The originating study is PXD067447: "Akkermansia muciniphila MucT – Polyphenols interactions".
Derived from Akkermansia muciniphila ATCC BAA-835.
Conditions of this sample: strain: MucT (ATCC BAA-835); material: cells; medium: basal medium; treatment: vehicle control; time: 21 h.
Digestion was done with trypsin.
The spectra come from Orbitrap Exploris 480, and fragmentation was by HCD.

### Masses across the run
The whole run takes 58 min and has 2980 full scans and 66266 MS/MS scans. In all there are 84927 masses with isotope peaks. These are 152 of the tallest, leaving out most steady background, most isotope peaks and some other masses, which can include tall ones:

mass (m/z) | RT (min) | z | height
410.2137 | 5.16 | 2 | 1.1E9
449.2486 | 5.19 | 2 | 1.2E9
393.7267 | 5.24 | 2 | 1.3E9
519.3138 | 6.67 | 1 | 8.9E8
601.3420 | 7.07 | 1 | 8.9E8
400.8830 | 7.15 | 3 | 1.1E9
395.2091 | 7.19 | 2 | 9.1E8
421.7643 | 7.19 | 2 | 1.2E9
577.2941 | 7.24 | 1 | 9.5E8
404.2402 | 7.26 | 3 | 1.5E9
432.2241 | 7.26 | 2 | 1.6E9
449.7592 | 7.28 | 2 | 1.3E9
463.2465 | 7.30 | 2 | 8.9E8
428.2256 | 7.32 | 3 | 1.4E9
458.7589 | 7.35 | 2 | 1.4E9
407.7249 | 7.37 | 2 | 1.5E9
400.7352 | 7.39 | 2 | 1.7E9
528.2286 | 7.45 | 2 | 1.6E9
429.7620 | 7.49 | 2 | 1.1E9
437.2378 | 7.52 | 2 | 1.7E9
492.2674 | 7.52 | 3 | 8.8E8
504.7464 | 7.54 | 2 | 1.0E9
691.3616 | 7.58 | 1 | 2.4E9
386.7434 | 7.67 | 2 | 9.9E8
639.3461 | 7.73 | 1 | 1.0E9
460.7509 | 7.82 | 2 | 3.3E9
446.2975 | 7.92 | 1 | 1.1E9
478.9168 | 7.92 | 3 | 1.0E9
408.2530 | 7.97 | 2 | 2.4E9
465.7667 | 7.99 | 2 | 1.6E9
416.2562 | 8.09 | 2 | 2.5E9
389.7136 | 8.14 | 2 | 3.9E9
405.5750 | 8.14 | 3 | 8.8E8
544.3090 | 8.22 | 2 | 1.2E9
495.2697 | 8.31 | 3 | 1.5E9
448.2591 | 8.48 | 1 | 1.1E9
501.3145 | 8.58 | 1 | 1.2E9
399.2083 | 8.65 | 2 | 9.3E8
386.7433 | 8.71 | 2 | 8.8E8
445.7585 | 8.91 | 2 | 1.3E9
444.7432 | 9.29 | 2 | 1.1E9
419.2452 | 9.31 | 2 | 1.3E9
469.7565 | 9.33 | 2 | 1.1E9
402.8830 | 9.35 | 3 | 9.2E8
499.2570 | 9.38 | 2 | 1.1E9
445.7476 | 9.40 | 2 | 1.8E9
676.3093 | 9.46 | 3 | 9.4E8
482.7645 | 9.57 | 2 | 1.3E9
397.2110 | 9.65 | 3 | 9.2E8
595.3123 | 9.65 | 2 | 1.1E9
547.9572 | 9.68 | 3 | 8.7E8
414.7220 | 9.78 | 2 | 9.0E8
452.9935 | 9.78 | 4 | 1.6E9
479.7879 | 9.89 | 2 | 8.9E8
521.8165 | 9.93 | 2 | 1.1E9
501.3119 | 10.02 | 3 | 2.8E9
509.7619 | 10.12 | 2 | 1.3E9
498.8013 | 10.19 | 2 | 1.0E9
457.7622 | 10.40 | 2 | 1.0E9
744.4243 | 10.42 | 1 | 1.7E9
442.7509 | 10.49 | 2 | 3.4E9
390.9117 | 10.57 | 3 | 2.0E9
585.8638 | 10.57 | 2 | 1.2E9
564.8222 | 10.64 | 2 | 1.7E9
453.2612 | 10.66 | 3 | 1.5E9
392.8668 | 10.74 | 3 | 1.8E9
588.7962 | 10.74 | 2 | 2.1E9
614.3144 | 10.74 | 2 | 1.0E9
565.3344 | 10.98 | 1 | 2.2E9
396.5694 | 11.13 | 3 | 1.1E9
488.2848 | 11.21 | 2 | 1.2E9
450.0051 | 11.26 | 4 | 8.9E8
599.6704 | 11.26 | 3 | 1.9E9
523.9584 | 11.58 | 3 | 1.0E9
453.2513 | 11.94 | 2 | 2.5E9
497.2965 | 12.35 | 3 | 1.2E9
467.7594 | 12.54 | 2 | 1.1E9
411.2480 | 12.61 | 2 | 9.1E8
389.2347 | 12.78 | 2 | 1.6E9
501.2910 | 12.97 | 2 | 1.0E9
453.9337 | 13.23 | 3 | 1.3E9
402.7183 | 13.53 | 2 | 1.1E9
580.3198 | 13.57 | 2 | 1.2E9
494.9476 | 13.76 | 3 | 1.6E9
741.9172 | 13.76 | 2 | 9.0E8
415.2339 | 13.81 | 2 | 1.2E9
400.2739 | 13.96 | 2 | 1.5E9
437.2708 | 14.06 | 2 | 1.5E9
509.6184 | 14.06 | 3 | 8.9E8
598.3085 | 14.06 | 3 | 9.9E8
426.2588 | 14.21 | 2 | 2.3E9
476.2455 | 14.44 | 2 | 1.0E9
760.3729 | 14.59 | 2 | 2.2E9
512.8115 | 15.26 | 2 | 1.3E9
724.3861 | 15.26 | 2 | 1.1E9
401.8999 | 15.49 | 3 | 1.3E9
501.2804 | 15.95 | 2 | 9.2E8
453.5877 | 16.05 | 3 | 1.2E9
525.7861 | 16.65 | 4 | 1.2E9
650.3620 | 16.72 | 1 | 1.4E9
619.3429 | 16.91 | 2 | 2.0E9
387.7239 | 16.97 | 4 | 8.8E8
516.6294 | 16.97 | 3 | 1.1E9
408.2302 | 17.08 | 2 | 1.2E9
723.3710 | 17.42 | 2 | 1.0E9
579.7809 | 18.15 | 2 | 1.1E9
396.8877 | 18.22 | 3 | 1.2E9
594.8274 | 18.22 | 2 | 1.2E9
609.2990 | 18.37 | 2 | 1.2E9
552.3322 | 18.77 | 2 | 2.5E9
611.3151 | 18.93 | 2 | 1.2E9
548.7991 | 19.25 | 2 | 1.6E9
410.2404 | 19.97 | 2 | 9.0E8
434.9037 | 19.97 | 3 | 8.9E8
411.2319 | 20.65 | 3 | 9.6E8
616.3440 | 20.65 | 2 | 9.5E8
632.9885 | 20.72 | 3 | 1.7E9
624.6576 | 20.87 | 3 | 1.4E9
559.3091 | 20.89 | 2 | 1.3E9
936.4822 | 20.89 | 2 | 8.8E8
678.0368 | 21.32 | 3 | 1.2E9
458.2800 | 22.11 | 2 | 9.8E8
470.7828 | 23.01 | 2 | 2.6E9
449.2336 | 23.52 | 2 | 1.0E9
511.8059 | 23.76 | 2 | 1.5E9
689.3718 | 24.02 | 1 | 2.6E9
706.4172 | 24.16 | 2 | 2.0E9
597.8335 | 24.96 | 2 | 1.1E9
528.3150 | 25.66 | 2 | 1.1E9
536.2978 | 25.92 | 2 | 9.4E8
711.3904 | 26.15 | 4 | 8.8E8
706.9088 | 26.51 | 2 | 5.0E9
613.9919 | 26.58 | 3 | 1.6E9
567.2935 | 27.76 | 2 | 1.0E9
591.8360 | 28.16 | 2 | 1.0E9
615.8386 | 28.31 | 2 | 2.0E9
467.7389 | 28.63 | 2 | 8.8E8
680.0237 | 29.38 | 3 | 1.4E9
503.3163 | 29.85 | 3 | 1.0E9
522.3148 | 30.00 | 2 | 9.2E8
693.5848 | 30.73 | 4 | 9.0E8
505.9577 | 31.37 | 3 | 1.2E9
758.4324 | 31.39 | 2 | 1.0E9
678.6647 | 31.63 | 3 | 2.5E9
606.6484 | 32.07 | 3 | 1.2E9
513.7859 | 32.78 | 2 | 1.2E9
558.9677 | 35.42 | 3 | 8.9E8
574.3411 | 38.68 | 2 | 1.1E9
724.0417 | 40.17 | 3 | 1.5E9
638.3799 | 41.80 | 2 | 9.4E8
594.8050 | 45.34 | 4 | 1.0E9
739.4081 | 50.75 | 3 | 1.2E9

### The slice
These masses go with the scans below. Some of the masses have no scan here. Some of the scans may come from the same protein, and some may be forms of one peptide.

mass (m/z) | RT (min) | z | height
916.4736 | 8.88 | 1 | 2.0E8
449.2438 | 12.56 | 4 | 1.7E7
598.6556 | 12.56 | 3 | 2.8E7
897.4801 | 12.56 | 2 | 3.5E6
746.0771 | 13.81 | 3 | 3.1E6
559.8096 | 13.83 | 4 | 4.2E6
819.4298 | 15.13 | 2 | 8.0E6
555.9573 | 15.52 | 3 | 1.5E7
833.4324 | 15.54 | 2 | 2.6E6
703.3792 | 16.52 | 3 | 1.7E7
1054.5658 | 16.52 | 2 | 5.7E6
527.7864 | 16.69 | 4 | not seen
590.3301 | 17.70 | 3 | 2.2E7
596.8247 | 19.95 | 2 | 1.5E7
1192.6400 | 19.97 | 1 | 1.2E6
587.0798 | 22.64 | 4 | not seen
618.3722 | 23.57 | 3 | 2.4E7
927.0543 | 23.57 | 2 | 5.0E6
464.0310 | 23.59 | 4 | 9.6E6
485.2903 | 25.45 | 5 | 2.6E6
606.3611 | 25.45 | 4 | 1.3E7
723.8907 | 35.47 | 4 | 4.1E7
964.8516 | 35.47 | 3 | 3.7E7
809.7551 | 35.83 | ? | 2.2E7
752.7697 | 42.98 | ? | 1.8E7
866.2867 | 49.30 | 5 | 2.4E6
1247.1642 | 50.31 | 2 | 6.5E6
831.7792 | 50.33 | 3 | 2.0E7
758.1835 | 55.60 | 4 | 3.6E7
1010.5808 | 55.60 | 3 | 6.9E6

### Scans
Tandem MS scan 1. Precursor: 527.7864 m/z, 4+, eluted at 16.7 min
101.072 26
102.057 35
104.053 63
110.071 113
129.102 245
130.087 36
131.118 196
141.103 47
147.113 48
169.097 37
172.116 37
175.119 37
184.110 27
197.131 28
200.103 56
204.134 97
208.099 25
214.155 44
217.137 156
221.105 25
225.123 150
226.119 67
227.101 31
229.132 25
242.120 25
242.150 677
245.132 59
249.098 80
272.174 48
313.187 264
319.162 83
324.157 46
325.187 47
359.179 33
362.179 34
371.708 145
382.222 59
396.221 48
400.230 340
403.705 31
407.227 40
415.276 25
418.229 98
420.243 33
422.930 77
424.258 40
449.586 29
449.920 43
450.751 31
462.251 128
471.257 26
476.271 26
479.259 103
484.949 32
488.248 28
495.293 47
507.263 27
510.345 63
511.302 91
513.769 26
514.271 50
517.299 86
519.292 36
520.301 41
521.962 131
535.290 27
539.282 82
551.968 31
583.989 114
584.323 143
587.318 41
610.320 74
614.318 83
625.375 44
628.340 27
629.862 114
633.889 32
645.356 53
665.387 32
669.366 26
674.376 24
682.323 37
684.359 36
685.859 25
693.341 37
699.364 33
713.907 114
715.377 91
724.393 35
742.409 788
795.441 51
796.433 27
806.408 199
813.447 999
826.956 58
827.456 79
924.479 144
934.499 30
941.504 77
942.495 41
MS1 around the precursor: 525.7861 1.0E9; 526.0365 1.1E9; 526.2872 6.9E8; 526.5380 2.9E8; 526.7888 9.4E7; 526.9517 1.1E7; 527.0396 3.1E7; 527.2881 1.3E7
Possible sequences:
  MLNPPEPAPVKKPSSPQYK - 90%
Protein: ParB-like partition protein (Amuc_0133, B2ULT3)
Interpreted peaks:
129.10 → y1-18
806.41 → y7
217.14 → a2
584.32 → y16^3 13C
629.86 → y11^2
713.91 → y13^2
583.99 → y16^3
827.46 → y15^2 13C
104.05 → immonium M
245.13 → b2
826.96 → y15^2
147.11 → y1
682.32 → b6
519.29 → y14^3
130.09 → y1-17
102.06 → immonium E
359.18 → b3
420.24 → y11^3
665.39 → y12^2
403.71 → y7^2
934.50 → y8
535.29 → y4
476.27 → y13^3
101.07 → immonium Q

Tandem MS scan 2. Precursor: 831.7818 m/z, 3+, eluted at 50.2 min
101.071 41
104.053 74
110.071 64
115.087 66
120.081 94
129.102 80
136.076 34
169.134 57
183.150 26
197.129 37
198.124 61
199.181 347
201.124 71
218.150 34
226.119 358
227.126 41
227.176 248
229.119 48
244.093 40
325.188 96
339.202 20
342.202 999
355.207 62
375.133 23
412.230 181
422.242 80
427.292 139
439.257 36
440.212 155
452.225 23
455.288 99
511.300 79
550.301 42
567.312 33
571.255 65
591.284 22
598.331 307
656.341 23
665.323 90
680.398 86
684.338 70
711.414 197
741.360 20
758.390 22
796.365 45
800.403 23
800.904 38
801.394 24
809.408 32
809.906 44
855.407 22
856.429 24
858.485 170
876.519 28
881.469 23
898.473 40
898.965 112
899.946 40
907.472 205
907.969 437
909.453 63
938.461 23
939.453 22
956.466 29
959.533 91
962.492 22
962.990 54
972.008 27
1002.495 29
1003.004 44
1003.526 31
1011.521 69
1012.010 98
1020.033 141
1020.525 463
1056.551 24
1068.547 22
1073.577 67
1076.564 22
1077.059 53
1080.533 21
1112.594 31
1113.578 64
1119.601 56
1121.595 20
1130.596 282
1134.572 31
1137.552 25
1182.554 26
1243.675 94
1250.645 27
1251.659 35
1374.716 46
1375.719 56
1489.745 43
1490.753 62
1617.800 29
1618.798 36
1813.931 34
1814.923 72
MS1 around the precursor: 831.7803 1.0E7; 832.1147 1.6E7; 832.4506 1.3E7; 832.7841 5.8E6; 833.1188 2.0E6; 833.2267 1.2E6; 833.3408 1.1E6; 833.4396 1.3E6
Possible sequences:
  LLDLPQPVQDMLGNTFISVGHAK - 99%
Protein: ParB-like partition protein (Amuc_0133, B2ULT3)
Interpreted peaks:
342.20 → b3
907.97 → y17^2 13C
226.12 → int. PQ
199.18 → a2
598.33 → y6
1130.60 → y11
227.18 → b2
907.47 → y17^2
711.41 → y7
412.23 → y4
858.49 → y8
440.21 → int. PVQD
427.29 → a4
455.29 → b4
325.19 → int. QPV
1243.68 → y12
120.08 → immonium F
959.53 → y9
665.32 → int. PQPVQD
680.40 → b6
422.24 → int. PQPV
129.10 → y1-18
511.30 → y5
104.05 → immonium M
1814.92 → y17 13C
201.12 → y2-17
684.34 → int. PVQDML
1073.58 → y10
571.26 → int. PVQDM
110.07 → immonium H
1113.58 → y11-17
1490.75 → y14 13C
355.21 → y3
198.12 → int. PQ-28
169.13 → int. PV-28
1119.60 → b10
1375.72 → y13 13C
962.99 → y18-17^2
1077.06 → y20^2 13C
229.12 → int. LD
1374.72 → y13
809.91 → y15^2 13C
1489.75 → y14
550.30 → int. PQPVQ
101.07 → immonium Q
244.09 → int. QD
800.90 → y15-18^2 13C
197.13 → int. PV
439.26 → int. LDLP
1618.80 → y15 13C
1251.66 → b11 13C
218.15 → y2
1813.93 → y17
809.41 → y15^2
1112.59 → y11-18
1617.80 → y15
876.52 → b8
1250.65 → b11
1056.55 → y10-17
800.40 → y15-18^2
375.13 → int. QDM
1076.56 → y20^2
962.49 → y18-18^2
339.20 → int. LPQ

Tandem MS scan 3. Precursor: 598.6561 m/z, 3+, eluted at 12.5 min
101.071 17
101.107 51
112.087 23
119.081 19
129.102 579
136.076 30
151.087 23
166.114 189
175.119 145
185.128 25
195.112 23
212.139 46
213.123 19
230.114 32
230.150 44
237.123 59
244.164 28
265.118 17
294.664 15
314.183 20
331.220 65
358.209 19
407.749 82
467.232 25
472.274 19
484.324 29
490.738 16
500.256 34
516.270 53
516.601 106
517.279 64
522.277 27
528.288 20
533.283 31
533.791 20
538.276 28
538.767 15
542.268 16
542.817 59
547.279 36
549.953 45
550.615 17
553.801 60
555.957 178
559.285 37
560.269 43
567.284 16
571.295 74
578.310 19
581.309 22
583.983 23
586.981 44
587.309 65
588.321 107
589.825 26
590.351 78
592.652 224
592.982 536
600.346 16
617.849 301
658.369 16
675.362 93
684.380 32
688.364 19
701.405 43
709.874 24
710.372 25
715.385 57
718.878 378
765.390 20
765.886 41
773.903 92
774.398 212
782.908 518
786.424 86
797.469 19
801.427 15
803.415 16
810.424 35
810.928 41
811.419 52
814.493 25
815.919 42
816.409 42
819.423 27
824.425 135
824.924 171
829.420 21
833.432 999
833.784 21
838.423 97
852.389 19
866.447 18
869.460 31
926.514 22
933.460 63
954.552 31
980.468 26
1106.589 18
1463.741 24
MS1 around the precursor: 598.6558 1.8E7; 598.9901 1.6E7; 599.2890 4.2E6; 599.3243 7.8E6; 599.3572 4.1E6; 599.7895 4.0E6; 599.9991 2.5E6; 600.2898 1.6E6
Possible sequences:
  KTQSDKYELIAGERR - 99%
Protein: ParB-like partition protein (Amuc_0133, B2ULT3)
Interpreted peaks:
833.43 → y14^2
592.98 → precursor-17^3
782.91 → y13^2
718.88 → y12^2
617.85 → y10^2
592.65 → precursor-18^3
774.40 → y13-17^2
166.11 → y2^2
555.96 → y14^3
824.92 → y14-17^2
175.12 → y1
824.43 → y14-18^2
588.32 → y5
675.36 → y11^2
773.90 → y13-18^2
407.75 → y7^2
571.30 → y5-17
331.22 → y2
517.28 → y4
553.80 → y9^2
101.11 → a1
212.14 → b2-18
230.15 → b2
560.27 → b5
701.41 → y6
810.93 → b14^2 13C
547.28 → b9^2
810.42 → b14^2
500.26 → y4-17
230.11 → int. TQ
684.38 → y6-17
136.08 → immonium Y
538.28 → b9-18^2
522.28 → y13^3
980.47 → b8
710.37 → y12-17^2
185.13 → int. IA
814.49 → y7
709.87 → y12-18^2
1463.74 → b13
112.09 → immonium R-17
926.51 → y8-17
472.27 → y8^2
688.36 → b6
797.47 → y7-17
358.21 → b3
213.12 → b2-17
1106.59 → y9
101.07 → immonium Q
490.74 → b8^2
538.77 → b9-17^2
294.66 → y5^2

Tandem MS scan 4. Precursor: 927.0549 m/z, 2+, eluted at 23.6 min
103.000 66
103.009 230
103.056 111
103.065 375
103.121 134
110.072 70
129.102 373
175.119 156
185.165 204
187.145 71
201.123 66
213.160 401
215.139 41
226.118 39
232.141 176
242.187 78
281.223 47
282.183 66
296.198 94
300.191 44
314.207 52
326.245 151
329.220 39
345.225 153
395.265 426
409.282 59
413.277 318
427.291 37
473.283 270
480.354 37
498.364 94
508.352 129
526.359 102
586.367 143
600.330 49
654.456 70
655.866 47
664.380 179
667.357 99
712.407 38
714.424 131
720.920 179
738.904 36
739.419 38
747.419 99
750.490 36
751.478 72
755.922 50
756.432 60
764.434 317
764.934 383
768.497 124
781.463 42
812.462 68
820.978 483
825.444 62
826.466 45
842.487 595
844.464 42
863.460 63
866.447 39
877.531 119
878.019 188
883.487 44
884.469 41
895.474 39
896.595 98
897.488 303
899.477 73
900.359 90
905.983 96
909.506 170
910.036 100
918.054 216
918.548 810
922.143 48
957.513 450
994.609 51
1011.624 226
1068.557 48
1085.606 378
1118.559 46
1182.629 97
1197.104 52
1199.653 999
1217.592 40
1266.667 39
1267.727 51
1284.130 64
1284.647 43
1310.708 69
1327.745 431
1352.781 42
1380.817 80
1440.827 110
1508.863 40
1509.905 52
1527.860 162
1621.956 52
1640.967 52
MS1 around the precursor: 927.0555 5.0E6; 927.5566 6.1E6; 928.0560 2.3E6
Possible sequences:
  VLLSLKNKDQQIQLGR - 99%
Protein: ParB-like partition protein (Amuc_0133, B2ULT3)
Interpreted peaks:
1199.65 → y10
918.55 → precursor-17^2
842.49 → y7
820.98 → y14^2
957.51 → y8
1327.75 → y11
395.27 → b4-18
213.16 → b2
764.93 → y13^2 13C
1085.61 → y9
413.28 → b4
764.43 → y13^2
473.28 → y4
1011.62 → b9
918.05 → precursor-18^2
185.17 → a2
664.38 → y11^2
720.92 → y12^2
232.14 → y2
1527.86 → y13
175.12 → y1
345.23 → y3
326.25 → b3
586.37 → y5
714.42 → y6
508.35 → b5-18
768.50 → b7
1440.83 → y12
526.36 → b5
896.60 → b8
1182.63 → y10-17
296.20 → int. LLS-18
498.36 → a5
1380.82 → b12
242.19 → int. LK
751.48 → b7-17
654.46 → b6
1310.71 → y11-17
812.46 → y14-17^2
201.12 → int. LS
1640.97 → y14
1621.96 → b14
314.21 → int. LLS
1267.73 → b11
755.92 → y13-17^2
600.33 → y10^2
655.87 → y11-17^2
1508.86 → b13
329.22 → int. SLK
712.41 → y12-17^2
427.29 → int. LLSL
750.49 → b7-18

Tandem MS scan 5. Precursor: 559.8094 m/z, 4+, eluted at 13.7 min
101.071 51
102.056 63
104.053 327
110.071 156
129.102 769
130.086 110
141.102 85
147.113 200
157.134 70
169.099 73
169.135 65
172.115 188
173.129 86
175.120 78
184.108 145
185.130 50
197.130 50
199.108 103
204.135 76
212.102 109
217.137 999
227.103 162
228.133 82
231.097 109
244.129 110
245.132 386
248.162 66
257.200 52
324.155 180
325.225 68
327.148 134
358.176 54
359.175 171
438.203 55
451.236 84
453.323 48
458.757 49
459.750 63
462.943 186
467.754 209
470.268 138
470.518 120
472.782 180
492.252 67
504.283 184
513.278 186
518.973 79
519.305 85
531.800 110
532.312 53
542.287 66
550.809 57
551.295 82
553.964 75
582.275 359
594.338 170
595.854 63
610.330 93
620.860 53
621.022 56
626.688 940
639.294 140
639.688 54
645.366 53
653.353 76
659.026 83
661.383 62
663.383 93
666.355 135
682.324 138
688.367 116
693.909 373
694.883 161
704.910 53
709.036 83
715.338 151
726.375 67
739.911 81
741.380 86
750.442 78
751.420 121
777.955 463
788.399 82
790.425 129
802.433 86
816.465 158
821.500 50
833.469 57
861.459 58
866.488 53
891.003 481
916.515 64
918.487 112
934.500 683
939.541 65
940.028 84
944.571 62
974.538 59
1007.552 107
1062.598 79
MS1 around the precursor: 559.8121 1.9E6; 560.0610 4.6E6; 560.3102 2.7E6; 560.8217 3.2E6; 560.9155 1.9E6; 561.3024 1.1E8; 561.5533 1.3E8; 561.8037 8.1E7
Compared with scan 1, the neutral mass is about 128.09 Da heavier. Recurring here: scan 1's b2, b3, b6 and y1. Moved by the same mass, divided by the ion's charge: scan 1's y4 to 663.38 (y5 here), y7 to 934.50 (y8 here), y7^2 to 467.75 (y8^2 here), y8 to 1062.60 (y9 here), y11^2 to 693.91 (y12^2 here).
Possible sequences:
  MLNPPEPAPVKKPSSPQYKK - 99%
Protein: ParB-like partition protein (Amuc_0133, B2ULT3)
Interpreted peaks:
217.14 → a2
626.69 → y17^3
129.10 → y1-18
934.50 → y8
891.00 → y16^2
777.96 → y14^2
245.13 → b2
693.91 → y12^2
104.05 → immonium M
467.75 → y8^2
147.11 → y1
462.94 → y12^3
324.16 → int. PPE
359.18 → b3
594.34 → y16^3
227.10 → int. PE
184.11 → int. NP-28
470.27 → y17^4
682.32 → b6
470.52 → y17^4 13C
531.80 → y9^2
130.09 → y1-17
212.10 → int. NP
199.11 → int. PE-28
663.38 → y5
519.31 → y14^3 13C
141.10 → int. PA-28
228.13 → int. LN
518.97 → y14^3
1062.60 → y9
169.10 → int. PA
325.23 → int. PVK
169.14 → int. PV-28
595.85 → y10^2
102.06 → immonium E
833.47 → y15-18^2
257.20 → y2-18
101.07 → immonium Q
197.13 → int. PV

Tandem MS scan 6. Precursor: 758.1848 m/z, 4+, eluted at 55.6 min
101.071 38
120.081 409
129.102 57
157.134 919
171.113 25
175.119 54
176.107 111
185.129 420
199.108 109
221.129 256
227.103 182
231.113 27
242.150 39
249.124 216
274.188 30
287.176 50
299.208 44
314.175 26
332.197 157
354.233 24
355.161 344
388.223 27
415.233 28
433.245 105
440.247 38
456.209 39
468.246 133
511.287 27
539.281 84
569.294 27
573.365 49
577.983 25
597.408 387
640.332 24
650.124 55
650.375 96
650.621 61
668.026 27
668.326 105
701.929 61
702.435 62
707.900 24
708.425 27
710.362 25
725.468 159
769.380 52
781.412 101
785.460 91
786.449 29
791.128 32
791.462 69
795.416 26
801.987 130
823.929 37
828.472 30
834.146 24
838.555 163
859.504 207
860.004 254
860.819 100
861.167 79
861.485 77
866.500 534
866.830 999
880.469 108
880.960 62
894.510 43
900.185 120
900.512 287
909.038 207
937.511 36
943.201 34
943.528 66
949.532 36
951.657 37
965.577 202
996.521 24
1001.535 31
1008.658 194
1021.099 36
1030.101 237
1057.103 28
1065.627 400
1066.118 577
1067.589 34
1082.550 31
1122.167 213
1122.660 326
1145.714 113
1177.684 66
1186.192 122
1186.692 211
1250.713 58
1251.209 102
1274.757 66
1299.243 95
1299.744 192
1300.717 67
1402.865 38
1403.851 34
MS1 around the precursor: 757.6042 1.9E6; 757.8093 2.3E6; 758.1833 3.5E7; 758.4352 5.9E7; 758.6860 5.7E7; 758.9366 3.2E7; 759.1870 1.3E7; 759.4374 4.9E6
Possible sequences:
  AIFTPEQLAELVDSIKEHGIIQPLIVR - 99%
Protein: ParB-like partition protein (Amuc_0133, B2ULT3)
Interpreted peaks:
866.83 → y23^3 13C
157.13 → a2
866.50 → y23^3
185.13 → b2
120.08 → immonium F
1065.63 → y19^2
597.41 → y5
355.16 → int. PEQ
1122.66 → y20^2 13C
900.51 → y16-17^2
221.13 → int. FT-28
860.00 → y15^2 13C
1030.10 → y18^2
249.12 → int. FT
1122.17 → y20^2
1186.69 → y21^2 13C
909.04 → y16^2
859.50 → y15^2
965.58 → y17^2
1008.66 → y9
1299.74 → y23^2 13C
227.10 → int. PE
838.56 → y7
725.47 → y6
332.20 → b3
468.25 → int. PEQL
801.99 → y14^2
1186.19 → y21^2
900.19 → y24^3
1145.71 → y10
199.11 → int. TP
668.33 → int. PEQLAE
433.25 → b4
1251.21 → y22^2 13C
1299.24 → y23^2
539.28 → int. PEQLA
791.46 → y21^3 13C
1177.68 → y21-17^2
1274.76 → y11
702.44 → y12^2 13C
701.93 → y12^2
1250.71 → y22^2
175.12 → y1
769.38 → b7-18
573.37 → y10^2
299.21 → y5^2
242.15 → int. QL
456.21 → int. TPEQ
1402.87 → y12
101.07 → immonium Q
1021.10 → y18-18^2
791.13 → y21^3
1082.55 → b10-18
274.19 → y2
415.23 → b4-18
1057.10 → y19-17^2
231.11 → int. FT-18
171.11 → int. GI
834.15 → y22^3

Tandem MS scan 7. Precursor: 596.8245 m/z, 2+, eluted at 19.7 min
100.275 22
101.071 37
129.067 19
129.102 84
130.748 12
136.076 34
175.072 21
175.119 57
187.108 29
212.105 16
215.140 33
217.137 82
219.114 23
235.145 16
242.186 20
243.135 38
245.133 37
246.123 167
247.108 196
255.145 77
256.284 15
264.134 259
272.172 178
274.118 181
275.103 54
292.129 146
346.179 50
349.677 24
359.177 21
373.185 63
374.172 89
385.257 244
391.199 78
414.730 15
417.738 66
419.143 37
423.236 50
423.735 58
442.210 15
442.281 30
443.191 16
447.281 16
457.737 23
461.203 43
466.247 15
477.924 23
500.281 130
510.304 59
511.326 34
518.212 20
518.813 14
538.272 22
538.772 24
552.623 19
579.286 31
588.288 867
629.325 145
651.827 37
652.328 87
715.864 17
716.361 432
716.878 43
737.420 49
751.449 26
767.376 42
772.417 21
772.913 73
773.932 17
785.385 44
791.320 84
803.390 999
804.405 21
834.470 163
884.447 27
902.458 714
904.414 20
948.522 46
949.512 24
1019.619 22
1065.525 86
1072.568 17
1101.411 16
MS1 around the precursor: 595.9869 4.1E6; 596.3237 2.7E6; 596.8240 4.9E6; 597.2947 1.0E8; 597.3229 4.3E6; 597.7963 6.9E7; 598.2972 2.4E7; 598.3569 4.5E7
Possible sequences:
  MLNPPEPAPVK - 90%
Protein: ParB-like partition protein (Amuc_0133, B2ULT3)
Interpreted peaks:
834.47 → y8
129.10 → y1-18
217.14 → a2
417.74 → y8^2
737.42 → y7
948.52 → y9
245.13 → b2
511.33 → y5
359.18 → b3
466.25 → y9-17^2
Likely co-fragmented peptide: QYVSSEDIPR [z=2] - y1 175.12, y2 272.17, b2 292.13, y3 385.26, b3 391.20, y4 500.28, y5 629.33, y6 716.36, y7 803.39, y8 902.46, y9 1065.53

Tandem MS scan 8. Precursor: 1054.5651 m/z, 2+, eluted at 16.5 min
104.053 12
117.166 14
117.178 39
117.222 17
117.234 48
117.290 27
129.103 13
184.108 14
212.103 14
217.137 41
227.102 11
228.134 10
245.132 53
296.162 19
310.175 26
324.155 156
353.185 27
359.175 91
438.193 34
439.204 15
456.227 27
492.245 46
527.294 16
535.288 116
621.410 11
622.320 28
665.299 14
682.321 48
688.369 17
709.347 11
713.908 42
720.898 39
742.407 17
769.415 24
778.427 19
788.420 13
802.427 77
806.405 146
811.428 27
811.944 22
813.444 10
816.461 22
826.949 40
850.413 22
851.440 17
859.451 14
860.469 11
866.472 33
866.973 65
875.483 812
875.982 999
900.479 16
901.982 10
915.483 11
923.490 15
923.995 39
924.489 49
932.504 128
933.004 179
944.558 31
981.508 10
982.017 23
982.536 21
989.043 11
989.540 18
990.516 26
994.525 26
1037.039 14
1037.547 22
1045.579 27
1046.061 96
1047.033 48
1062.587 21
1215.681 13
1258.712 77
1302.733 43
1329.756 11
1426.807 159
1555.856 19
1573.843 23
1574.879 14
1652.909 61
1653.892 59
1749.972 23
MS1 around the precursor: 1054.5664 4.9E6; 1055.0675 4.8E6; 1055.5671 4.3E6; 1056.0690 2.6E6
The same neutral mass as scan 1, at another charge and at about the same time. The peaks in common include that scan's b2, b3, b6, y4, y7, y13^2 and y15^2.
Possible sequences:
  MLNPPEPAPVKKPSSPQYK - 99%
Protein: ParB-like partition protein (Amuc_0133, B2ULT3)
Interpreted peaks:
875.98 → y16^2 13C
875.48 → y16^2
933.00 → y17^2 13C
1426.81 → y13
324.16 → int. PPE
806.41 → y7
932.50 → y17^2
535.29 → y4
1046.06 → precursor-17^2
359.18 → b3
1258.71 → y11
866.97 → y16-17^2
1652.91 → y15
245.13 → b2
924.49 → y17-17^2 13C
682.32 → b6
492.25 → int. PPEPA
1302.73 → b12
713.91 → y13^2
217.14 → a2
826.95 → y15^2
924.00 → y17-17^2
866.47 → y16-18^2
622.32 → y5
456.23 → b4
310.18 → y2
769.42 → y14-18^2
1749.97 → y16
982.02 → b18^2 13C
1573.84 → b15
850.41 → b8
1062.59 → y9
1555.86 → y14
778.43 → y14^2
989.54 → y18^2 13C
439.20 → b4-17
923.49 → y17-18^2
212.10 → int. NP
665.30 → b6-17
184.11 → int. NP-28
129.10 → y1-18
104.05 → immonium M
1329.76 → y12
621.41 → int. PAPVKK
709.35 → y6
227.10 → int. PE
989.04 → y18^2
228.13 → int. LN
981.51 → b18^2

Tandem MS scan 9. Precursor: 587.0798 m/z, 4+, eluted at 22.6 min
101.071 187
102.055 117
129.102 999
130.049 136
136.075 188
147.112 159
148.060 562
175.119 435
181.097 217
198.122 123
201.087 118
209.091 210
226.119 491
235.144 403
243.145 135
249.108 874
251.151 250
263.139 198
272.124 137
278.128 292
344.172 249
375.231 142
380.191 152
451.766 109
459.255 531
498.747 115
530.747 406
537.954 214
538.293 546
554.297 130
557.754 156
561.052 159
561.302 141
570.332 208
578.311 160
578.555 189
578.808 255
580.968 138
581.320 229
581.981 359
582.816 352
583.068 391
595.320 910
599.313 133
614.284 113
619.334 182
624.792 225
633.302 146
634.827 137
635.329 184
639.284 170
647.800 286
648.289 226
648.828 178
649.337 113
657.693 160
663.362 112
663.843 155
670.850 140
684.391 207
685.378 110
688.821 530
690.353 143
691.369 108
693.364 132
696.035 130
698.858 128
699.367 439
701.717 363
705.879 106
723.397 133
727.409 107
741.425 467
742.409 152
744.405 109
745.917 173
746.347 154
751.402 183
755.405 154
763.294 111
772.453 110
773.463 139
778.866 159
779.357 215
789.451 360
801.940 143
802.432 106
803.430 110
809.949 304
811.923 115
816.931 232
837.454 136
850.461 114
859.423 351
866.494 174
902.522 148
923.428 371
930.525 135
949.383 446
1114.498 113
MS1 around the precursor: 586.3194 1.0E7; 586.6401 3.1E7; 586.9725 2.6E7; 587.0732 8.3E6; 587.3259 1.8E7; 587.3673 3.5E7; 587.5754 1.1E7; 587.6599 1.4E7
Possible sequences:
  NKDQQIQLGRDIVNKGYTVR - 90%
Protein: ParB-like partition protein (Amuc_0133, B2ULT3)
Interpreted peaks:
595.32 → y5
538.29 → y4
226.12 → b2-17
175.12 → y1
701.72 → y18^3
582.82 → y10^2
809.95 → y14^2
136.08 → immonium Y
101.07 → immonium Q
648.83 → b11^2
866.49 → y15^2
745.92 → y13^2
657.69 → b17^3
375.23 → y3
837.45 → y7
243.15 → b2
930.53 → y16^2
723.40 → y6
811.92 → b14^2
614.28 → b5
663.36 → y17^3
803.43 → b14-17^2
744.41 → y19^3
691.37 → b18^3

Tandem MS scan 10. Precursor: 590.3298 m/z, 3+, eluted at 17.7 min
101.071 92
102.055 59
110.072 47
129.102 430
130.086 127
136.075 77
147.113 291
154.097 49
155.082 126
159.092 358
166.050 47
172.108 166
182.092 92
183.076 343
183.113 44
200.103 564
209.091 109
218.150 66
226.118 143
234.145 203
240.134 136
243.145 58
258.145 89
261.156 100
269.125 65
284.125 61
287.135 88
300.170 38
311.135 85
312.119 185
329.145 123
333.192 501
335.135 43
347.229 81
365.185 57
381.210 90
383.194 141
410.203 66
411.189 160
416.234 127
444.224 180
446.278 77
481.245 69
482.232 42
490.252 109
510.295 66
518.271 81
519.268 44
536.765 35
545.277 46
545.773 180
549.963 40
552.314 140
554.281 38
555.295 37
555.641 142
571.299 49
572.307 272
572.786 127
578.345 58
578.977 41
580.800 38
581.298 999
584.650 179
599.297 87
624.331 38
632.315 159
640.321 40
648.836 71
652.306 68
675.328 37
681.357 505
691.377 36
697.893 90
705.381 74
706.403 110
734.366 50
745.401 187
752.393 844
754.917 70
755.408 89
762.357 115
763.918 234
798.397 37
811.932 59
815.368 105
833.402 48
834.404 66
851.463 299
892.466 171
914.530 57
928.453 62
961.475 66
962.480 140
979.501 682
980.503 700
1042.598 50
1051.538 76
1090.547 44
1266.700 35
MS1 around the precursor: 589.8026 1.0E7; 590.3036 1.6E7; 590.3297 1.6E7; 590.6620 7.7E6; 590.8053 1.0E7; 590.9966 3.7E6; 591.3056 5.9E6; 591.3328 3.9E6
Compared with scan 9, this peptide measures about 576.32 Da lighter. Shared peaks include scan 9's b2, b11^2 and b14^2. Moved by the same mass, divided by the ion's charge: that scan's y15^2 to 578.35 (y10^2 here).
Possible sequences:
  NKDQQIQLGRDIVNK - 90%
Protein: ParB-like partition protein (Amuc_0133, B2ULT3)
Interpreted peaks:
129.10 → y1-18
147.11 → y1
763.92 → y13^2
584.65 → precursor-17^3
226.12 → b2-17
552.31 → y14^3
130.09 → y1-17
706.40 → y12^2
261.16 → y2
101.07 → immonium Q
697.89 → y12-17^2
755.41 → y13-17^2
705.38 → b12^2
648.84 → b11^2
754.92 → b13^2
811.93 → b14^2
243.15 → b2
578.35 → y10^2
1042.60 → y9
640.32 → b11-17^2
Likely co-fragmented peptide: QAEVAGNYLSK [z=2] - b2 200.10, y2 234.15, b3 329.15, y3 347.23, y4 510.30, y5 624.33, y6 681.36, y7 752.39, y8 851.46, y9 980.50, y10 1051.54

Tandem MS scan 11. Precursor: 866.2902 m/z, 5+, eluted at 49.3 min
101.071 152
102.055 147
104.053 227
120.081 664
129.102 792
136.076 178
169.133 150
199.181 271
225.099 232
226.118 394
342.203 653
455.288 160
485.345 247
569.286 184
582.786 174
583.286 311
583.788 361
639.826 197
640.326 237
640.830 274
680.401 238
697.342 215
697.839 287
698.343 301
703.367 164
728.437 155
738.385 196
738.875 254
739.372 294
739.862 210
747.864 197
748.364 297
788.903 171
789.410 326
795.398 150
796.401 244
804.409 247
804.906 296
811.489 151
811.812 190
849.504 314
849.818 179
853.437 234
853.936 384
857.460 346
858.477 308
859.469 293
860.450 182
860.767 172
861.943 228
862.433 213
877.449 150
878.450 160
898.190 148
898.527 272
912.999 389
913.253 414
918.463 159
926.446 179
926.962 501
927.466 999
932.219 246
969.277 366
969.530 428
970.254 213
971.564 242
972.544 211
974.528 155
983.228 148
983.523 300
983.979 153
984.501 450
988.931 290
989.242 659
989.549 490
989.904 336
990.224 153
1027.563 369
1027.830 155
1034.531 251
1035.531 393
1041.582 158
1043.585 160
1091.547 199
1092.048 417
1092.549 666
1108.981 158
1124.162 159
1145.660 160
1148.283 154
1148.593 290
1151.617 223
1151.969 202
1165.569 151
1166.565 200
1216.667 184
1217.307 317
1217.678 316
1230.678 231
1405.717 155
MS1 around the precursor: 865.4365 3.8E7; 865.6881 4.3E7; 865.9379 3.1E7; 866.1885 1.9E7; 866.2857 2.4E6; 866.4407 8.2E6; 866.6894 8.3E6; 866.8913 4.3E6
Compared with scan 2, the neutral mass is about 1834.09 Da heavier. Recurring here: scan 2's b3, b4 and b6.
Possible sequences:
  LLDLPQPVQDMLGNTFISVGHAKVLLSLKNKDQQIQLGR - 60%
Protein: ParB-like partition protein (Amuc_0133, B2ULT3), if the peptide is right
Interpreted peaks:
120.08 → immonium F
342.20 → b3
898.53 → y24^3 13C
199.18 → a2
680.40 → b6
104.05 → immonium M
1216.67 → y33^3
455.29 → b4
1043.59 → b29^3
101.07 → immonium Q
811.49 → y22^3
898.19 → y24^3

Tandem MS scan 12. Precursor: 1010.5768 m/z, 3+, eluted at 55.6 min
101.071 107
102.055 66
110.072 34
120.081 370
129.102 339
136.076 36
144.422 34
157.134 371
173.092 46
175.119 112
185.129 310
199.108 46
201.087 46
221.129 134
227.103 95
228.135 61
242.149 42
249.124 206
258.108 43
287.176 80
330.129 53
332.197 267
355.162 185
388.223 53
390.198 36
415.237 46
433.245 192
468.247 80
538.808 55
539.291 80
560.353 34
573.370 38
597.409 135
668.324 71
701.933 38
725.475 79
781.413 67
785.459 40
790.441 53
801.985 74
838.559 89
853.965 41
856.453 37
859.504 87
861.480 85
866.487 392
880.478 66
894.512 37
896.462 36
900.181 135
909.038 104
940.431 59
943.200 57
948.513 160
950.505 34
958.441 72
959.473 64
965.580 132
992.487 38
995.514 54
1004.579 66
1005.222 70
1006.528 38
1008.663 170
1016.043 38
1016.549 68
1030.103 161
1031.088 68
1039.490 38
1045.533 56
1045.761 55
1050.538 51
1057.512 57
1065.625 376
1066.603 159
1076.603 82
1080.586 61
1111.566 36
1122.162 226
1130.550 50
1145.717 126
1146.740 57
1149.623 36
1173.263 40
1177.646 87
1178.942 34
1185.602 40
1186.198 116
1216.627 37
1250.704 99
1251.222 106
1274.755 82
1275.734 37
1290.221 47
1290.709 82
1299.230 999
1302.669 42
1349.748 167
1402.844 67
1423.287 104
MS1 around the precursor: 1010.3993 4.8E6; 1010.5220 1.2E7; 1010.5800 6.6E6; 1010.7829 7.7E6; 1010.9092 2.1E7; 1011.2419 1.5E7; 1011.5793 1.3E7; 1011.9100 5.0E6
The same neutral mass as scan 6, in a different charge state and at about the same time. The peaks in common include that scan's y17^2, y18^2, y19^2, y20^2, y21^2, y22^2, y23^2 and y24^3.
Possible sequences:
  AIFTPEQLAELVDSIKEHGIIQPLIVR - 99%
Protein: ParB-like partition protein (Amuc_0133, B2ULT3)
Interpreted peaks:
1299.23 → y23^2
1065.63 → y19^2
157.13 → a2
120.08 → immonium F
185.13 → b2
332.20 → b3
1122.16 → y20^2
249.12 → int. FT
433.25 → b4
355.16 → int. PEQ
1008.66 → y9
1349.75 → y24^2
1030.10 → y18^2
900.18 → y24^3
597.41 → y5
221.13 → int. FT-28
965.58 → y17^2
1145.72 → y10
1186.20 → y21^2
175.12 → y1
101.07 → immonium Q
909.04 → y16^2
1423.29 → y25^2
1250.70 → y22^2
227.10 → int. PE
838.56 → y7
859.50 → y15^2
1274.76 → y11
1290.71 → y23-17^2
468.25 → int. PEQL
725.48 → y6
801.99 → y14^2
668.32 → int. PEQLAE
1402.84 → y12
1004.58 → precursor-18^3
102.06 → immonium E
1290.22 → y23-18^2
201.09 → int. AE
173.09 → int. AE-28
199.11 → int. TP
415.24 → b4-18
258.11 → int. EQ
242.15 → int. QL
573.37 → y10^2
701.93 → y12^2
110.07 → immonium H

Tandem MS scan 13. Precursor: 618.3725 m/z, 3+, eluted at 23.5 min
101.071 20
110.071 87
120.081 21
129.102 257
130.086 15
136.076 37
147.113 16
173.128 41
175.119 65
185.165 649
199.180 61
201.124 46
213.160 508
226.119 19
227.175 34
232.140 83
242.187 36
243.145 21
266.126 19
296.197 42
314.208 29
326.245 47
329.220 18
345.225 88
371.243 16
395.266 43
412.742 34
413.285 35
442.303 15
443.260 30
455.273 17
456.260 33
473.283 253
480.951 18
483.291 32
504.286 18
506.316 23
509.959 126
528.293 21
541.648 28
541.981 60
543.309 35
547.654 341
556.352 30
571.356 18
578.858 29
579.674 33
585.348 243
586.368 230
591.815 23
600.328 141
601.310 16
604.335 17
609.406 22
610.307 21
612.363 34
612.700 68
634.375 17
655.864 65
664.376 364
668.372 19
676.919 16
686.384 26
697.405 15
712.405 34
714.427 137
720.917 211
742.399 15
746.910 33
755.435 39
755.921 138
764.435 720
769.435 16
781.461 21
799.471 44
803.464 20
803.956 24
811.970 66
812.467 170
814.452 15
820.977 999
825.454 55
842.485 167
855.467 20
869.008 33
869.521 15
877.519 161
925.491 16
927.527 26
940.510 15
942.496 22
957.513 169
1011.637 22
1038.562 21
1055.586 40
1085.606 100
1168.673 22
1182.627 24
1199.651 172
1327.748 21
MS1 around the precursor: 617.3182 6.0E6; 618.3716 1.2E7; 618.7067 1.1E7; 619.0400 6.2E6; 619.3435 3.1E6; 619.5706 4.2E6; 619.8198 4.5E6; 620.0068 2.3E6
The same neutral mass as scan 4, at another charge and at about the same time. Recurring here: scan 4's y9, y10, y10^2, y11, y11^2, y12^2, y13^2 and y14^2.
Possible sequences:
  VLLSLKNKDQQIQLGR - 99%
Protein: ParB-like partition protein (Amuc_0133, B2ULT3)
Interpreted peaks:
820.98 → y14^2
764.44 → y13^2
185.17 → a2
213.16 → b2
664.38 → y11^2
547.65 → y14^3
473.28 → y4
585.35 → y15^3
586.37 → y5
720.92 → y12^2
1199.65 → y10
812.47 → y14-17^2
957.51 → y8
842.49 → y7
877.52 → y15^2
600.33 → y10^2
755.92 → y13-17^2
714.43 → y6
509.96 → y13^3
1085.61 → y9
345.23 → y3
232.14 → y2
612.70 → precursor-17^3
811.97 → y14-18^2
175.12 → y1
655.86 → y11-17^2
199.18 → int. LL-28
825.45 → y7-17
326.25 → b3
201.12 → int. LS
395.27 → b4-18
296.20 → int. LLS-18
173.13 → int. LS-28
755.44 → y13-18^2
242.19 → int. LK
543.31 → y9^2
612.36 → precursor-18^3
712.41 → y12-17^2
227.18 → int. LL
869.01 → y15-17^2
456.26 → y4-17
483.29 → int. QIQL
443.26 → int. SLKN
314.21 → int. LLS
1182.63 → y10-17
591.82 → y10-17^2
506.32 → b9^2
1327.75 → y11
243.15 → int. KN
101.07 → immonium Q
329.22 → int. SLK
455.27 → y4-18
634.38 → b11^2
371.24 → int. KNK
697.41 → y6-17
442.30 → int. LSLK

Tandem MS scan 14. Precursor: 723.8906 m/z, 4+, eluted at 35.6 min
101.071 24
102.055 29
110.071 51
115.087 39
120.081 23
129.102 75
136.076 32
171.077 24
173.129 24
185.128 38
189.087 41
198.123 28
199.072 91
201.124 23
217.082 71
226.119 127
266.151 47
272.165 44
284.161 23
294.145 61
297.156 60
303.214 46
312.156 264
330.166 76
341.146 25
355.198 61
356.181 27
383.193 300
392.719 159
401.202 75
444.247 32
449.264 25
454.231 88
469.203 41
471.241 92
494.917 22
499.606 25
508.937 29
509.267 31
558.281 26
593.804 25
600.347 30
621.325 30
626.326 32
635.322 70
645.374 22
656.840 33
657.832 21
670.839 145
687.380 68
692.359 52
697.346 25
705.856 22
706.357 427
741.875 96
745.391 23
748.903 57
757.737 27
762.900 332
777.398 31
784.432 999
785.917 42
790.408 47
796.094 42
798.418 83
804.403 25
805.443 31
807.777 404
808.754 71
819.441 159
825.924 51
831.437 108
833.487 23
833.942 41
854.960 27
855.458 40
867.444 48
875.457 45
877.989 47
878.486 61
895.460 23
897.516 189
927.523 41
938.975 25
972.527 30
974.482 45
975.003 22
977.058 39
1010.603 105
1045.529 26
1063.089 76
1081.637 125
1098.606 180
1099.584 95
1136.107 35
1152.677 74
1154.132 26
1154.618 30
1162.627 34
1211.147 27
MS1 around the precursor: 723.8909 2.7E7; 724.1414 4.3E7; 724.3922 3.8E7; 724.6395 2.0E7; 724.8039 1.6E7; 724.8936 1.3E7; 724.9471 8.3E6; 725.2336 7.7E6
Possible sequences:
  ESLAAPQAGDVVHQLSHAAIIPSSLQPR - 99%
Protein: ParB-like partition protein (Amuc_0133, B2ULT3)
Interpreted peaks:
784.43 → y7
807.78 → y23^3
383.19 → b4-18
312.16 → b3-18
897.52 → y8
1098.61 → y21^2
392.72 → y7^2
226.12 → int. PQ
1081.64 → y10
1010.60 → y9
199.07 → b2-18
454.23 → b5-18
1063.09 → y20^2
330.17 → b3
401.20 → b4
1152.68 → y11
217.08 → b2
687.38 → y6
878.49 → y16^2 13C
297.16 → int. APQ
110.07 → immonium H
877.99 → y16^2
469.20 → int. PQAGD
189.09 → a2
927.52 → y17^2
977.06 → y18^2
185.13 → int. LA
1162.63 → y22^2
600.35 → y5
102.06 → a1
198.12 → int. PQ-28
1211.15 → y23^2
1154.13 → y22-17^2
697.35 → b7
449.26 → y8^2
101.07 → immonium Q
173.13 → int. SL-28
201.12 → int. SL
645.37 → y12^2

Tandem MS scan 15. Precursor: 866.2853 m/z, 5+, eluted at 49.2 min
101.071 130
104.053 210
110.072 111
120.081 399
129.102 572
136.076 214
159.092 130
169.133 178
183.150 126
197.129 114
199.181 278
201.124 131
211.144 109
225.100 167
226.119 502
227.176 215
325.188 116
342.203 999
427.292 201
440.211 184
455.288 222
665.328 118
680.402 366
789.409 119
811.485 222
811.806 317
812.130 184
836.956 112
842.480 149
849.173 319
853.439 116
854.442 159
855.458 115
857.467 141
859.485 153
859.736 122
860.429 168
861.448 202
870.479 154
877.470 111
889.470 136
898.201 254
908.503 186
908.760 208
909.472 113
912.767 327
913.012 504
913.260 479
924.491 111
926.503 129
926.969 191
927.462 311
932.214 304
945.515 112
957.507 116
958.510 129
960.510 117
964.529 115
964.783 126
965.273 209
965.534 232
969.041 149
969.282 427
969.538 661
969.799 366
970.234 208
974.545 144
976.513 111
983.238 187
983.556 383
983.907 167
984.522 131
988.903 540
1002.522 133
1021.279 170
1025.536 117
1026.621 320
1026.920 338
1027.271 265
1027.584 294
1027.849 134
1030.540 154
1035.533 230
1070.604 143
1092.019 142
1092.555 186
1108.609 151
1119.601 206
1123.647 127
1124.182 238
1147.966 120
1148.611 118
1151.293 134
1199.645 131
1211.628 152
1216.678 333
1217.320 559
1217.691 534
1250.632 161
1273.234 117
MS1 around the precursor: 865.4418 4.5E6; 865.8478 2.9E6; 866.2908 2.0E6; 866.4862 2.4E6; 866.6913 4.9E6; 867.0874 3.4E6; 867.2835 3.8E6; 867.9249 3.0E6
Relative to scan 2, this peptide measures about 1834.07 Da heavier. The peaks in common include that scan's b2, b3, b4, b6, b10 and b11.
Possible sequences:
  LLDLPQPVQDMLGNTFISVGHAKVLLSLKNKDQQIQLGR - 90%
Protein: ParB-like partition protein (Amuc_0133, B2ULT3)
Interpreted peaks:
342.20 → b3
988.90 → y27^3
120.08 → immonium F
680.40 → b6
1216.68 → y33^3
1026.62 → y18^2
849.17 → y23^3
199.18 → a2
898.20 → y24^3
811.49 → y22^3
455.29 → b4
227.18 → b2
104.05 → immonium M
1119.60 → b10
427.29 → a4
440.21 → int. PVQD
1250.63 → b11
859.49 → b8-17
1108.61 → y30^3
842.48 → y7
1151.29 → y31^3
1199.65 → y10
101.07 → immonium Q
958.51 → y8 13C
1123.65 → y20^2
665.33 → int. PQPVQD
1273.23 → y23^2
325.19 → int. QPV
957.51 → y8
110.07 → immonium H

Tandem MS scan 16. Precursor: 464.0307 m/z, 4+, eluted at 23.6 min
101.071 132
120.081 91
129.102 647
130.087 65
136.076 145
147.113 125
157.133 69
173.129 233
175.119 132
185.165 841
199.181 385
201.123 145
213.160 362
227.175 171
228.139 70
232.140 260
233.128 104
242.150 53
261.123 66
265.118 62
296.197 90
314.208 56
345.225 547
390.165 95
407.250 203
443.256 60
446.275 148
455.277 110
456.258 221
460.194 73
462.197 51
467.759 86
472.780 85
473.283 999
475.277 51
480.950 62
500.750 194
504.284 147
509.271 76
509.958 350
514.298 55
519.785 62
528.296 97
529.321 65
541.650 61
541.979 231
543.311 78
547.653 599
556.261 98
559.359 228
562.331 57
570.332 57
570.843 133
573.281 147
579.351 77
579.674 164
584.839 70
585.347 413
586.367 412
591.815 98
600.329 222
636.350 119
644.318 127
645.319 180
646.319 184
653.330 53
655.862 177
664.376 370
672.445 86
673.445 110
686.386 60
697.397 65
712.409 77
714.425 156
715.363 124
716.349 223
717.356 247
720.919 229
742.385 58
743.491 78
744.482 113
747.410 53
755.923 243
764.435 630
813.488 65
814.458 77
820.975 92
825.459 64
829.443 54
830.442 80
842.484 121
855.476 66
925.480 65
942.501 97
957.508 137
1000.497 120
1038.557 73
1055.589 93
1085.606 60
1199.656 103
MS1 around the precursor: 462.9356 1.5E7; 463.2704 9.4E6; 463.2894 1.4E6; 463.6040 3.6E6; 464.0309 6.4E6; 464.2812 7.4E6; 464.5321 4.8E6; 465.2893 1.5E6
Same neutral mass as scan 4, at another charge and at about the same time. The peaks in common include scan 4's y8, y9, y10, y10^2, y11^2, y12^2, y13^2 and y14^2.
Possible sequences:
  VLLSLKNKDQQIQLGR - 99%
Protein: ParB-like partition protein (Amuc_0133, B2ULT3)
Interpreted peaks:
473.28 → y4
185.17 → a2
764.44 → y13^2
547.65 → y14^3
345.23 → y3
585.35 → y15^3
586.37 → y5
199.18 → int. LL-28
664.38 → y11^2
213.16 → b2
509.96 → y13^3
232.14 → y2
755.92 → y13-17^2
173.13 → int. LS-28
720.92 → y12^2
600.33 → y10^2
456.26 → y4-17
655.86 → y11-17^2
227.18 → int. LL
714.43 → y6
201.12 → int. LS
957.51 → y8
101.07 → immonium Q
175.12 → y1
842.48 → y7
1199.66 → y10
591.82 → y10-17^2
820.98 → y14^2
296.20 → int. LLS-18
543.31 → y9^2
712.41 → y12-17^2
697.40 → y6-17
825.46 → y7-17
480.95 → y12^3
443.26 → y11^3
1085.61 → y9
314.21 → int. LLS
242.15 → int. QI
Likely co-fragmented peptide: RAECLAAILNGKK [z=3] - y1 147.11, y4 446.28, y5 559.36, b5 573.28, b6 644.32, y6 672.45

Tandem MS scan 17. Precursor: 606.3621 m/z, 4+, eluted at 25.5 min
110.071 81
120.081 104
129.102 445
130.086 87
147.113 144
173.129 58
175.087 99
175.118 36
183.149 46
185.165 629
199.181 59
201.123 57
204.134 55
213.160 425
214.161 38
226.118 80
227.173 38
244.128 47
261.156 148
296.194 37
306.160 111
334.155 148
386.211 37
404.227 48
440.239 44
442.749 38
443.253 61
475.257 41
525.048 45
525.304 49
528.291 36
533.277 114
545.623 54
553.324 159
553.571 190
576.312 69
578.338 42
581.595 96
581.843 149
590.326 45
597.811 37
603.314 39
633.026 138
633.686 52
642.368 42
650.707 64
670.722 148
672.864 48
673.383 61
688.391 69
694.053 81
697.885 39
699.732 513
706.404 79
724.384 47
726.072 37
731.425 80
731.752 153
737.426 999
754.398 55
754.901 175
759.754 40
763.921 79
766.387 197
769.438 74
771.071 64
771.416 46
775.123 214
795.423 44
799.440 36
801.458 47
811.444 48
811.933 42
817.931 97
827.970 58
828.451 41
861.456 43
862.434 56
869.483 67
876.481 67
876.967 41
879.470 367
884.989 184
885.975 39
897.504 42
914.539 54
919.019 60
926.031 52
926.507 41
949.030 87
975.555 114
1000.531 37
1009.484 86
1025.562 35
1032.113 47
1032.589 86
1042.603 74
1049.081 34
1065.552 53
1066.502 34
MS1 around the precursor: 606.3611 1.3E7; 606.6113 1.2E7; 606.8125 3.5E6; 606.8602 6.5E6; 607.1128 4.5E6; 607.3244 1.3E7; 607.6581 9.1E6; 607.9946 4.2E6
Relative to scan 13, the neutral mass is about 569.32 Da heavier. The peaks in common include that scan's b2. Shifted by that mass, divided by the ion's charge: scan 13's y2 to 801.46 (y7 here), y3 to 914.54 (y8 here), y4 to 1042.60 (y9 here), y9^2 to 827.97 (y14^2 here), y10^2 to 884.99 (y15^2 here).
Possible sequences:
  VLLSLKNKDQQIQLGRDIVNK - 99%
Protein: ParB-like partition protein (Amuc_0133, B2ULT3)
Interpreted peaks:
737.43 → y19^3
185.17 → a2
699.73 → y18^3
129.10 → y1-18
213.16 → b2
775.12 → y20^3
553.57 → y19^4 13C
884.99 → y15^2
754.90 → y13-18^2
553.32 → y19^4
581.84 → y20^4 13C
670.72 → y17^3
261.16 → y2
147.11 → y1
633.03 → y16^3
975.56 → b17^2
581.60 → y20^4
130.09 → y1-17
949.03 → y16^2
706.40 → y12^2
763.92 → y13^2
1042.60 → y9
688.39 → b18^3
876.48 → y15-17^2
650.71 → b17^3
199.18 → int. LL-28
827.97 → y14^2
173.13 → int. LS-28
201.12 → int. LS
914.54 → y8
525.30 → y18^4 13C
1032.11 → b18^2
801.46 → y7
244.13 → y2-17
525.05 → y18^4
590.33 → y15^3
897.50 → y8-17
642.37 → y11^2
578.34 → y10^2
697.89 → y12-17^2
214.16 → b2 13C
227.17 → int. LL
1025.56 → y9-17
1049.08 → y18^2
Likely co-fragmented peptide: FWLYRNEGK [z=2] - y2 204.13, b2 334.16, y6 766.39, y7 879.47, b7 1009.48, y8 1065.55

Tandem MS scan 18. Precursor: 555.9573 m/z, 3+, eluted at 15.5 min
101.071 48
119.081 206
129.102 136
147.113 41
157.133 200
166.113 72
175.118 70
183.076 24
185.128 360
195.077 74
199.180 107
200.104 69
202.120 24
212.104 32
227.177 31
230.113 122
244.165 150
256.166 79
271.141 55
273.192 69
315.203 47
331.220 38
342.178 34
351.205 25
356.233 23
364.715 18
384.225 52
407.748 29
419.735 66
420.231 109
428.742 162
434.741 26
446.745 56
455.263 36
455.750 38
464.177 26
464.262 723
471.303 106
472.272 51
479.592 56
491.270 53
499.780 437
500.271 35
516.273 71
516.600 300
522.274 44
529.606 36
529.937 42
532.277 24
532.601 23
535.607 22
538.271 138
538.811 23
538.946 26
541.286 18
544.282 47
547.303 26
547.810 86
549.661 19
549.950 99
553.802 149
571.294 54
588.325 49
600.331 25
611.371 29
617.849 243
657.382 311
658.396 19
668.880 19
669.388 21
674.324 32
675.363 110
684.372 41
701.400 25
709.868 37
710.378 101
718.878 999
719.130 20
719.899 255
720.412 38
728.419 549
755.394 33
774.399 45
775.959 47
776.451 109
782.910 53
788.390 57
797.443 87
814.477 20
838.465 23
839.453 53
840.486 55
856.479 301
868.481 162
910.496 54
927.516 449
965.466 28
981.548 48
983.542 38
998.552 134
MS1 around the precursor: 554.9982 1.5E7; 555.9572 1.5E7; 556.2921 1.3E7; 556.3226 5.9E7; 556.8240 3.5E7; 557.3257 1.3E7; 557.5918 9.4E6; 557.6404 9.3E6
Against scan 3, this peptide measures about 128.10 Da lighter. The peaks in common include that scan's y7^2, y8^2, y9^2, y10^2, y11^2, y12^2, y13^2 and y13^3. Moved by the same mass: that scan's b3 to 230.11 (b2 here).
Possible sequences:
  TQSDKYELIAGERR - 99%
Protein: ParB-like partition protein (Amuc_0133, B2ULT3)
Interpreted peaks:
718.88 → y12^2
617.85 → y10^2
553.80 → y9^2
230.11 → b2
675.36 → y11^2
710.38 → y12-17^2
549.95 → precursor-18^3
166.11 → y2^2
175.12 → y1
571.29 → y5-17
782.91 → y13^2
472.27 → y8^2
588.33 → y5
101.07 → immonium Q
774.40 → y13-17^2
522.27 → y13^3
684.37 → y6-17
331.22 → y2
709.87 → y12-18^2
212.10 → b2-18
407.75 → y7^2
965.47 → b8
701.40 → y6
351.21 → y6^2
202.12 → a2
814.48 → y7
Likely co-fragmented peptide: LAAQAWRAPK [z=2] - y1 147.11, b2 185.13, y2 244.17, b3 256.17, y3 315.20, b4 384.23, b5 455.26, y4 471.30, y5 657.38, y6 728.42, b7 797.44, y7 856.48, b8 868.48, y8 927.52, y9 998.55

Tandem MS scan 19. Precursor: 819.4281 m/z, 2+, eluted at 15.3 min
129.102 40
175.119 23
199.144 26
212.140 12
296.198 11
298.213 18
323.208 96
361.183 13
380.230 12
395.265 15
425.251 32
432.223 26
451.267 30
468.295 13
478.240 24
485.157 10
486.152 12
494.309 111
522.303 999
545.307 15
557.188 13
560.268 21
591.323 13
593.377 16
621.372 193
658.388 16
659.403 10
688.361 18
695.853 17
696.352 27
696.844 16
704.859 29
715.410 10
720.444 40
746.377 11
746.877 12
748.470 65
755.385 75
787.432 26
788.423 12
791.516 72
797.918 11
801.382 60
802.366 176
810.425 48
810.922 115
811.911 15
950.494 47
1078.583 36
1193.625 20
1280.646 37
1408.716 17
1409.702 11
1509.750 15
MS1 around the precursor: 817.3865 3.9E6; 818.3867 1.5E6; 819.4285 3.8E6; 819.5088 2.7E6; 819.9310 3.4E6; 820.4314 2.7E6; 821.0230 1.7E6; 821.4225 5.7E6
Compared with scan 3, the neutral mass is about 156.10 Da lighter. Recurring here: scan 3's b5, b6 and y1. Moved by the same mass: scan 3's y4 to 361.18 (y3 here), y5 to 432.22 (y4 here), y6 to 545.31 (y5 here), y7 to 658.39 (y6 here), y9 to 950.49 (y8 here).
Possible sequences:
  KTQSDKYELIAGER - 99%
Protein: ParB-like partition protein (Amuc_0133, B2ULT3)
Interpreted peaks:
810.92 → precursor-17^2
755.39 → y13^2
810.43 → precursor-18^2
950.49 → y8
1280.65 → y11
1078.58 → y9
704.86 → y12^2
696.35 → y12-17^2
787.43 → y7
432.22 → y4
175.12 → y1
560.27 → b5
1193.63 → y10
298.21 → int. LIA
688.36 → b6
1408.72 → y12
695.85 → y12-18^2
658.39 → y6
545.31 → y5
1509.75 → y13
361.18 → y3
746.88 → y13-17^2
212.14 → b2-18
746.38 → y13-18^2

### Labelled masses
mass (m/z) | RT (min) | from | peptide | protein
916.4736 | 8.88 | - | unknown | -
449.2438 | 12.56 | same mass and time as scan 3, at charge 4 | KTQSDKYELIAGERR | ParB-like partition protein (B2ULT3)
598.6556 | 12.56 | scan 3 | KTQSDKYELIAGERR | ParB-like partition protein (B2ULT3)
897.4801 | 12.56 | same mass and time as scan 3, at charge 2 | KTQSDKYELIAGERR | ParB-like partition protein (B2ULT3)
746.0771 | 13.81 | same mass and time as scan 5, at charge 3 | MLNPPEPAPVKKPSSPQYKK | ParB-like partition protein (B2ULT3)
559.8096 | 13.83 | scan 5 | MLNPPEPAPVKKPSSPQYKK | ParB-like partition protein (B2ULT3)
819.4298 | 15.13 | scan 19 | KTQSDKYELIAGER | ParB-like partition protein (B2ULT3)
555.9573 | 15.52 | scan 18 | TQSDKYELIAGERR | ParB-like partition protein (B2ULT3)
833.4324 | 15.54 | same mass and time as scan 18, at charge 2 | TQSDKYELIAGERR | ParB-like partition protein (B2ULT3)
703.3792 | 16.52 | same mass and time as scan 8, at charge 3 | MLNPPEPAPVKKPSSPQYK | ParB-like partition protein (B2ULT3)
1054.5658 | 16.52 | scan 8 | MLNPPEPAPVKKPSSPQYK | ParB-like partition protein (B2ULT3)
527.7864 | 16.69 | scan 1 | MLNPPEPAPVKKPSSPQYK | ParB-like partition protein (B2ULT3)
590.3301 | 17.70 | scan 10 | NKDQQIQLGRDIVNK | ParB-like partition protein (B2ULT3)
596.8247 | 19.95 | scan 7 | MLNPPEPAPVK | ParB-like partition protein (B2ULT3)
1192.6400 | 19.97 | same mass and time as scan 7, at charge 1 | MLNPPEPAPVK | ParB-like partition protein (B2ULT3)
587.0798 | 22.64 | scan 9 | NKDQQIQLGRDIVNKGYTVR | ParB-like partition protein (B2ULT3)
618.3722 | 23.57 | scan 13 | VLLSLKNKDQQIQLGR | ParB-like partition protein (B2ULT3)
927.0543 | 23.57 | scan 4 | VLLSLKNKDQQIQLGR | ParB-like partition protein (B2ULT3)
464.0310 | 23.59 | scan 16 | VLLSLKNKDQQIQLGR | ParB-like partition protein (B2ULT3)
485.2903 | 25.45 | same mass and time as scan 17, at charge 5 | VLLSLKNKDQQIQLGRDIVNK | ParB-like partition protein (B2ULT3)
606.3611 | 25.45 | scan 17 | VLLSLKNKDQQIQLGRDIVNK | ParB-like partition protein (B2ULT3)
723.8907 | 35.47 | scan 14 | ESLAAPQAGDVVHQLSHAAIIPSSLQPR | ParB-like partition protein (B2ULT3)
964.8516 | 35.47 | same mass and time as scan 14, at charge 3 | ESLAAPQAGDVVHQLSHAAIIPSSLQPR | ParB-like partition protein (B2ULT3)
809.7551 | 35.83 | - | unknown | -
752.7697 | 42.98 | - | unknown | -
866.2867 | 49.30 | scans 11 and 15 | LLDLPQPVQDMLGNTFISVGHAKVLLSLKNKDQQIQLGR | ParB-like partition protein (B2ULT3)
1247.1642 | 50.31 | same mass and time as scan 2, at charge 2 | LLDLPQPVQDMLGNTFISVGHAK | ParB-like partition protein (B2ULT3)
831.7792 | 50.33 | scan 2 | LLDLPQPVQDMLGNTFISVGHAK | ParB-like partition protein (B2ULT3)
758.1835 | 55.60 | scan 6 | AIFTPEQLAELVDSIKEHGIIQPLIVR | ParB-like partition protein (B2ULT3)
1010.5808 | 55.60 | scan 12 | AIFTPEQLAELVDSIKEHGIIQPLIVR | ParB-like partition protein (B2ULT3)

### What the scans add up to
- Scans 1, 2, 3, 4, 5, 6, 7, 8, 9, 10, 12, 13, 14, 15, 16, 17, 18 and 19: 14 peptides of ParB-like partition protein (Amuc_0133, B2ULT3). These scans cover residues 21-90, 168-216 and 225-244 of its 294 residues. Scan 11 may belong here too.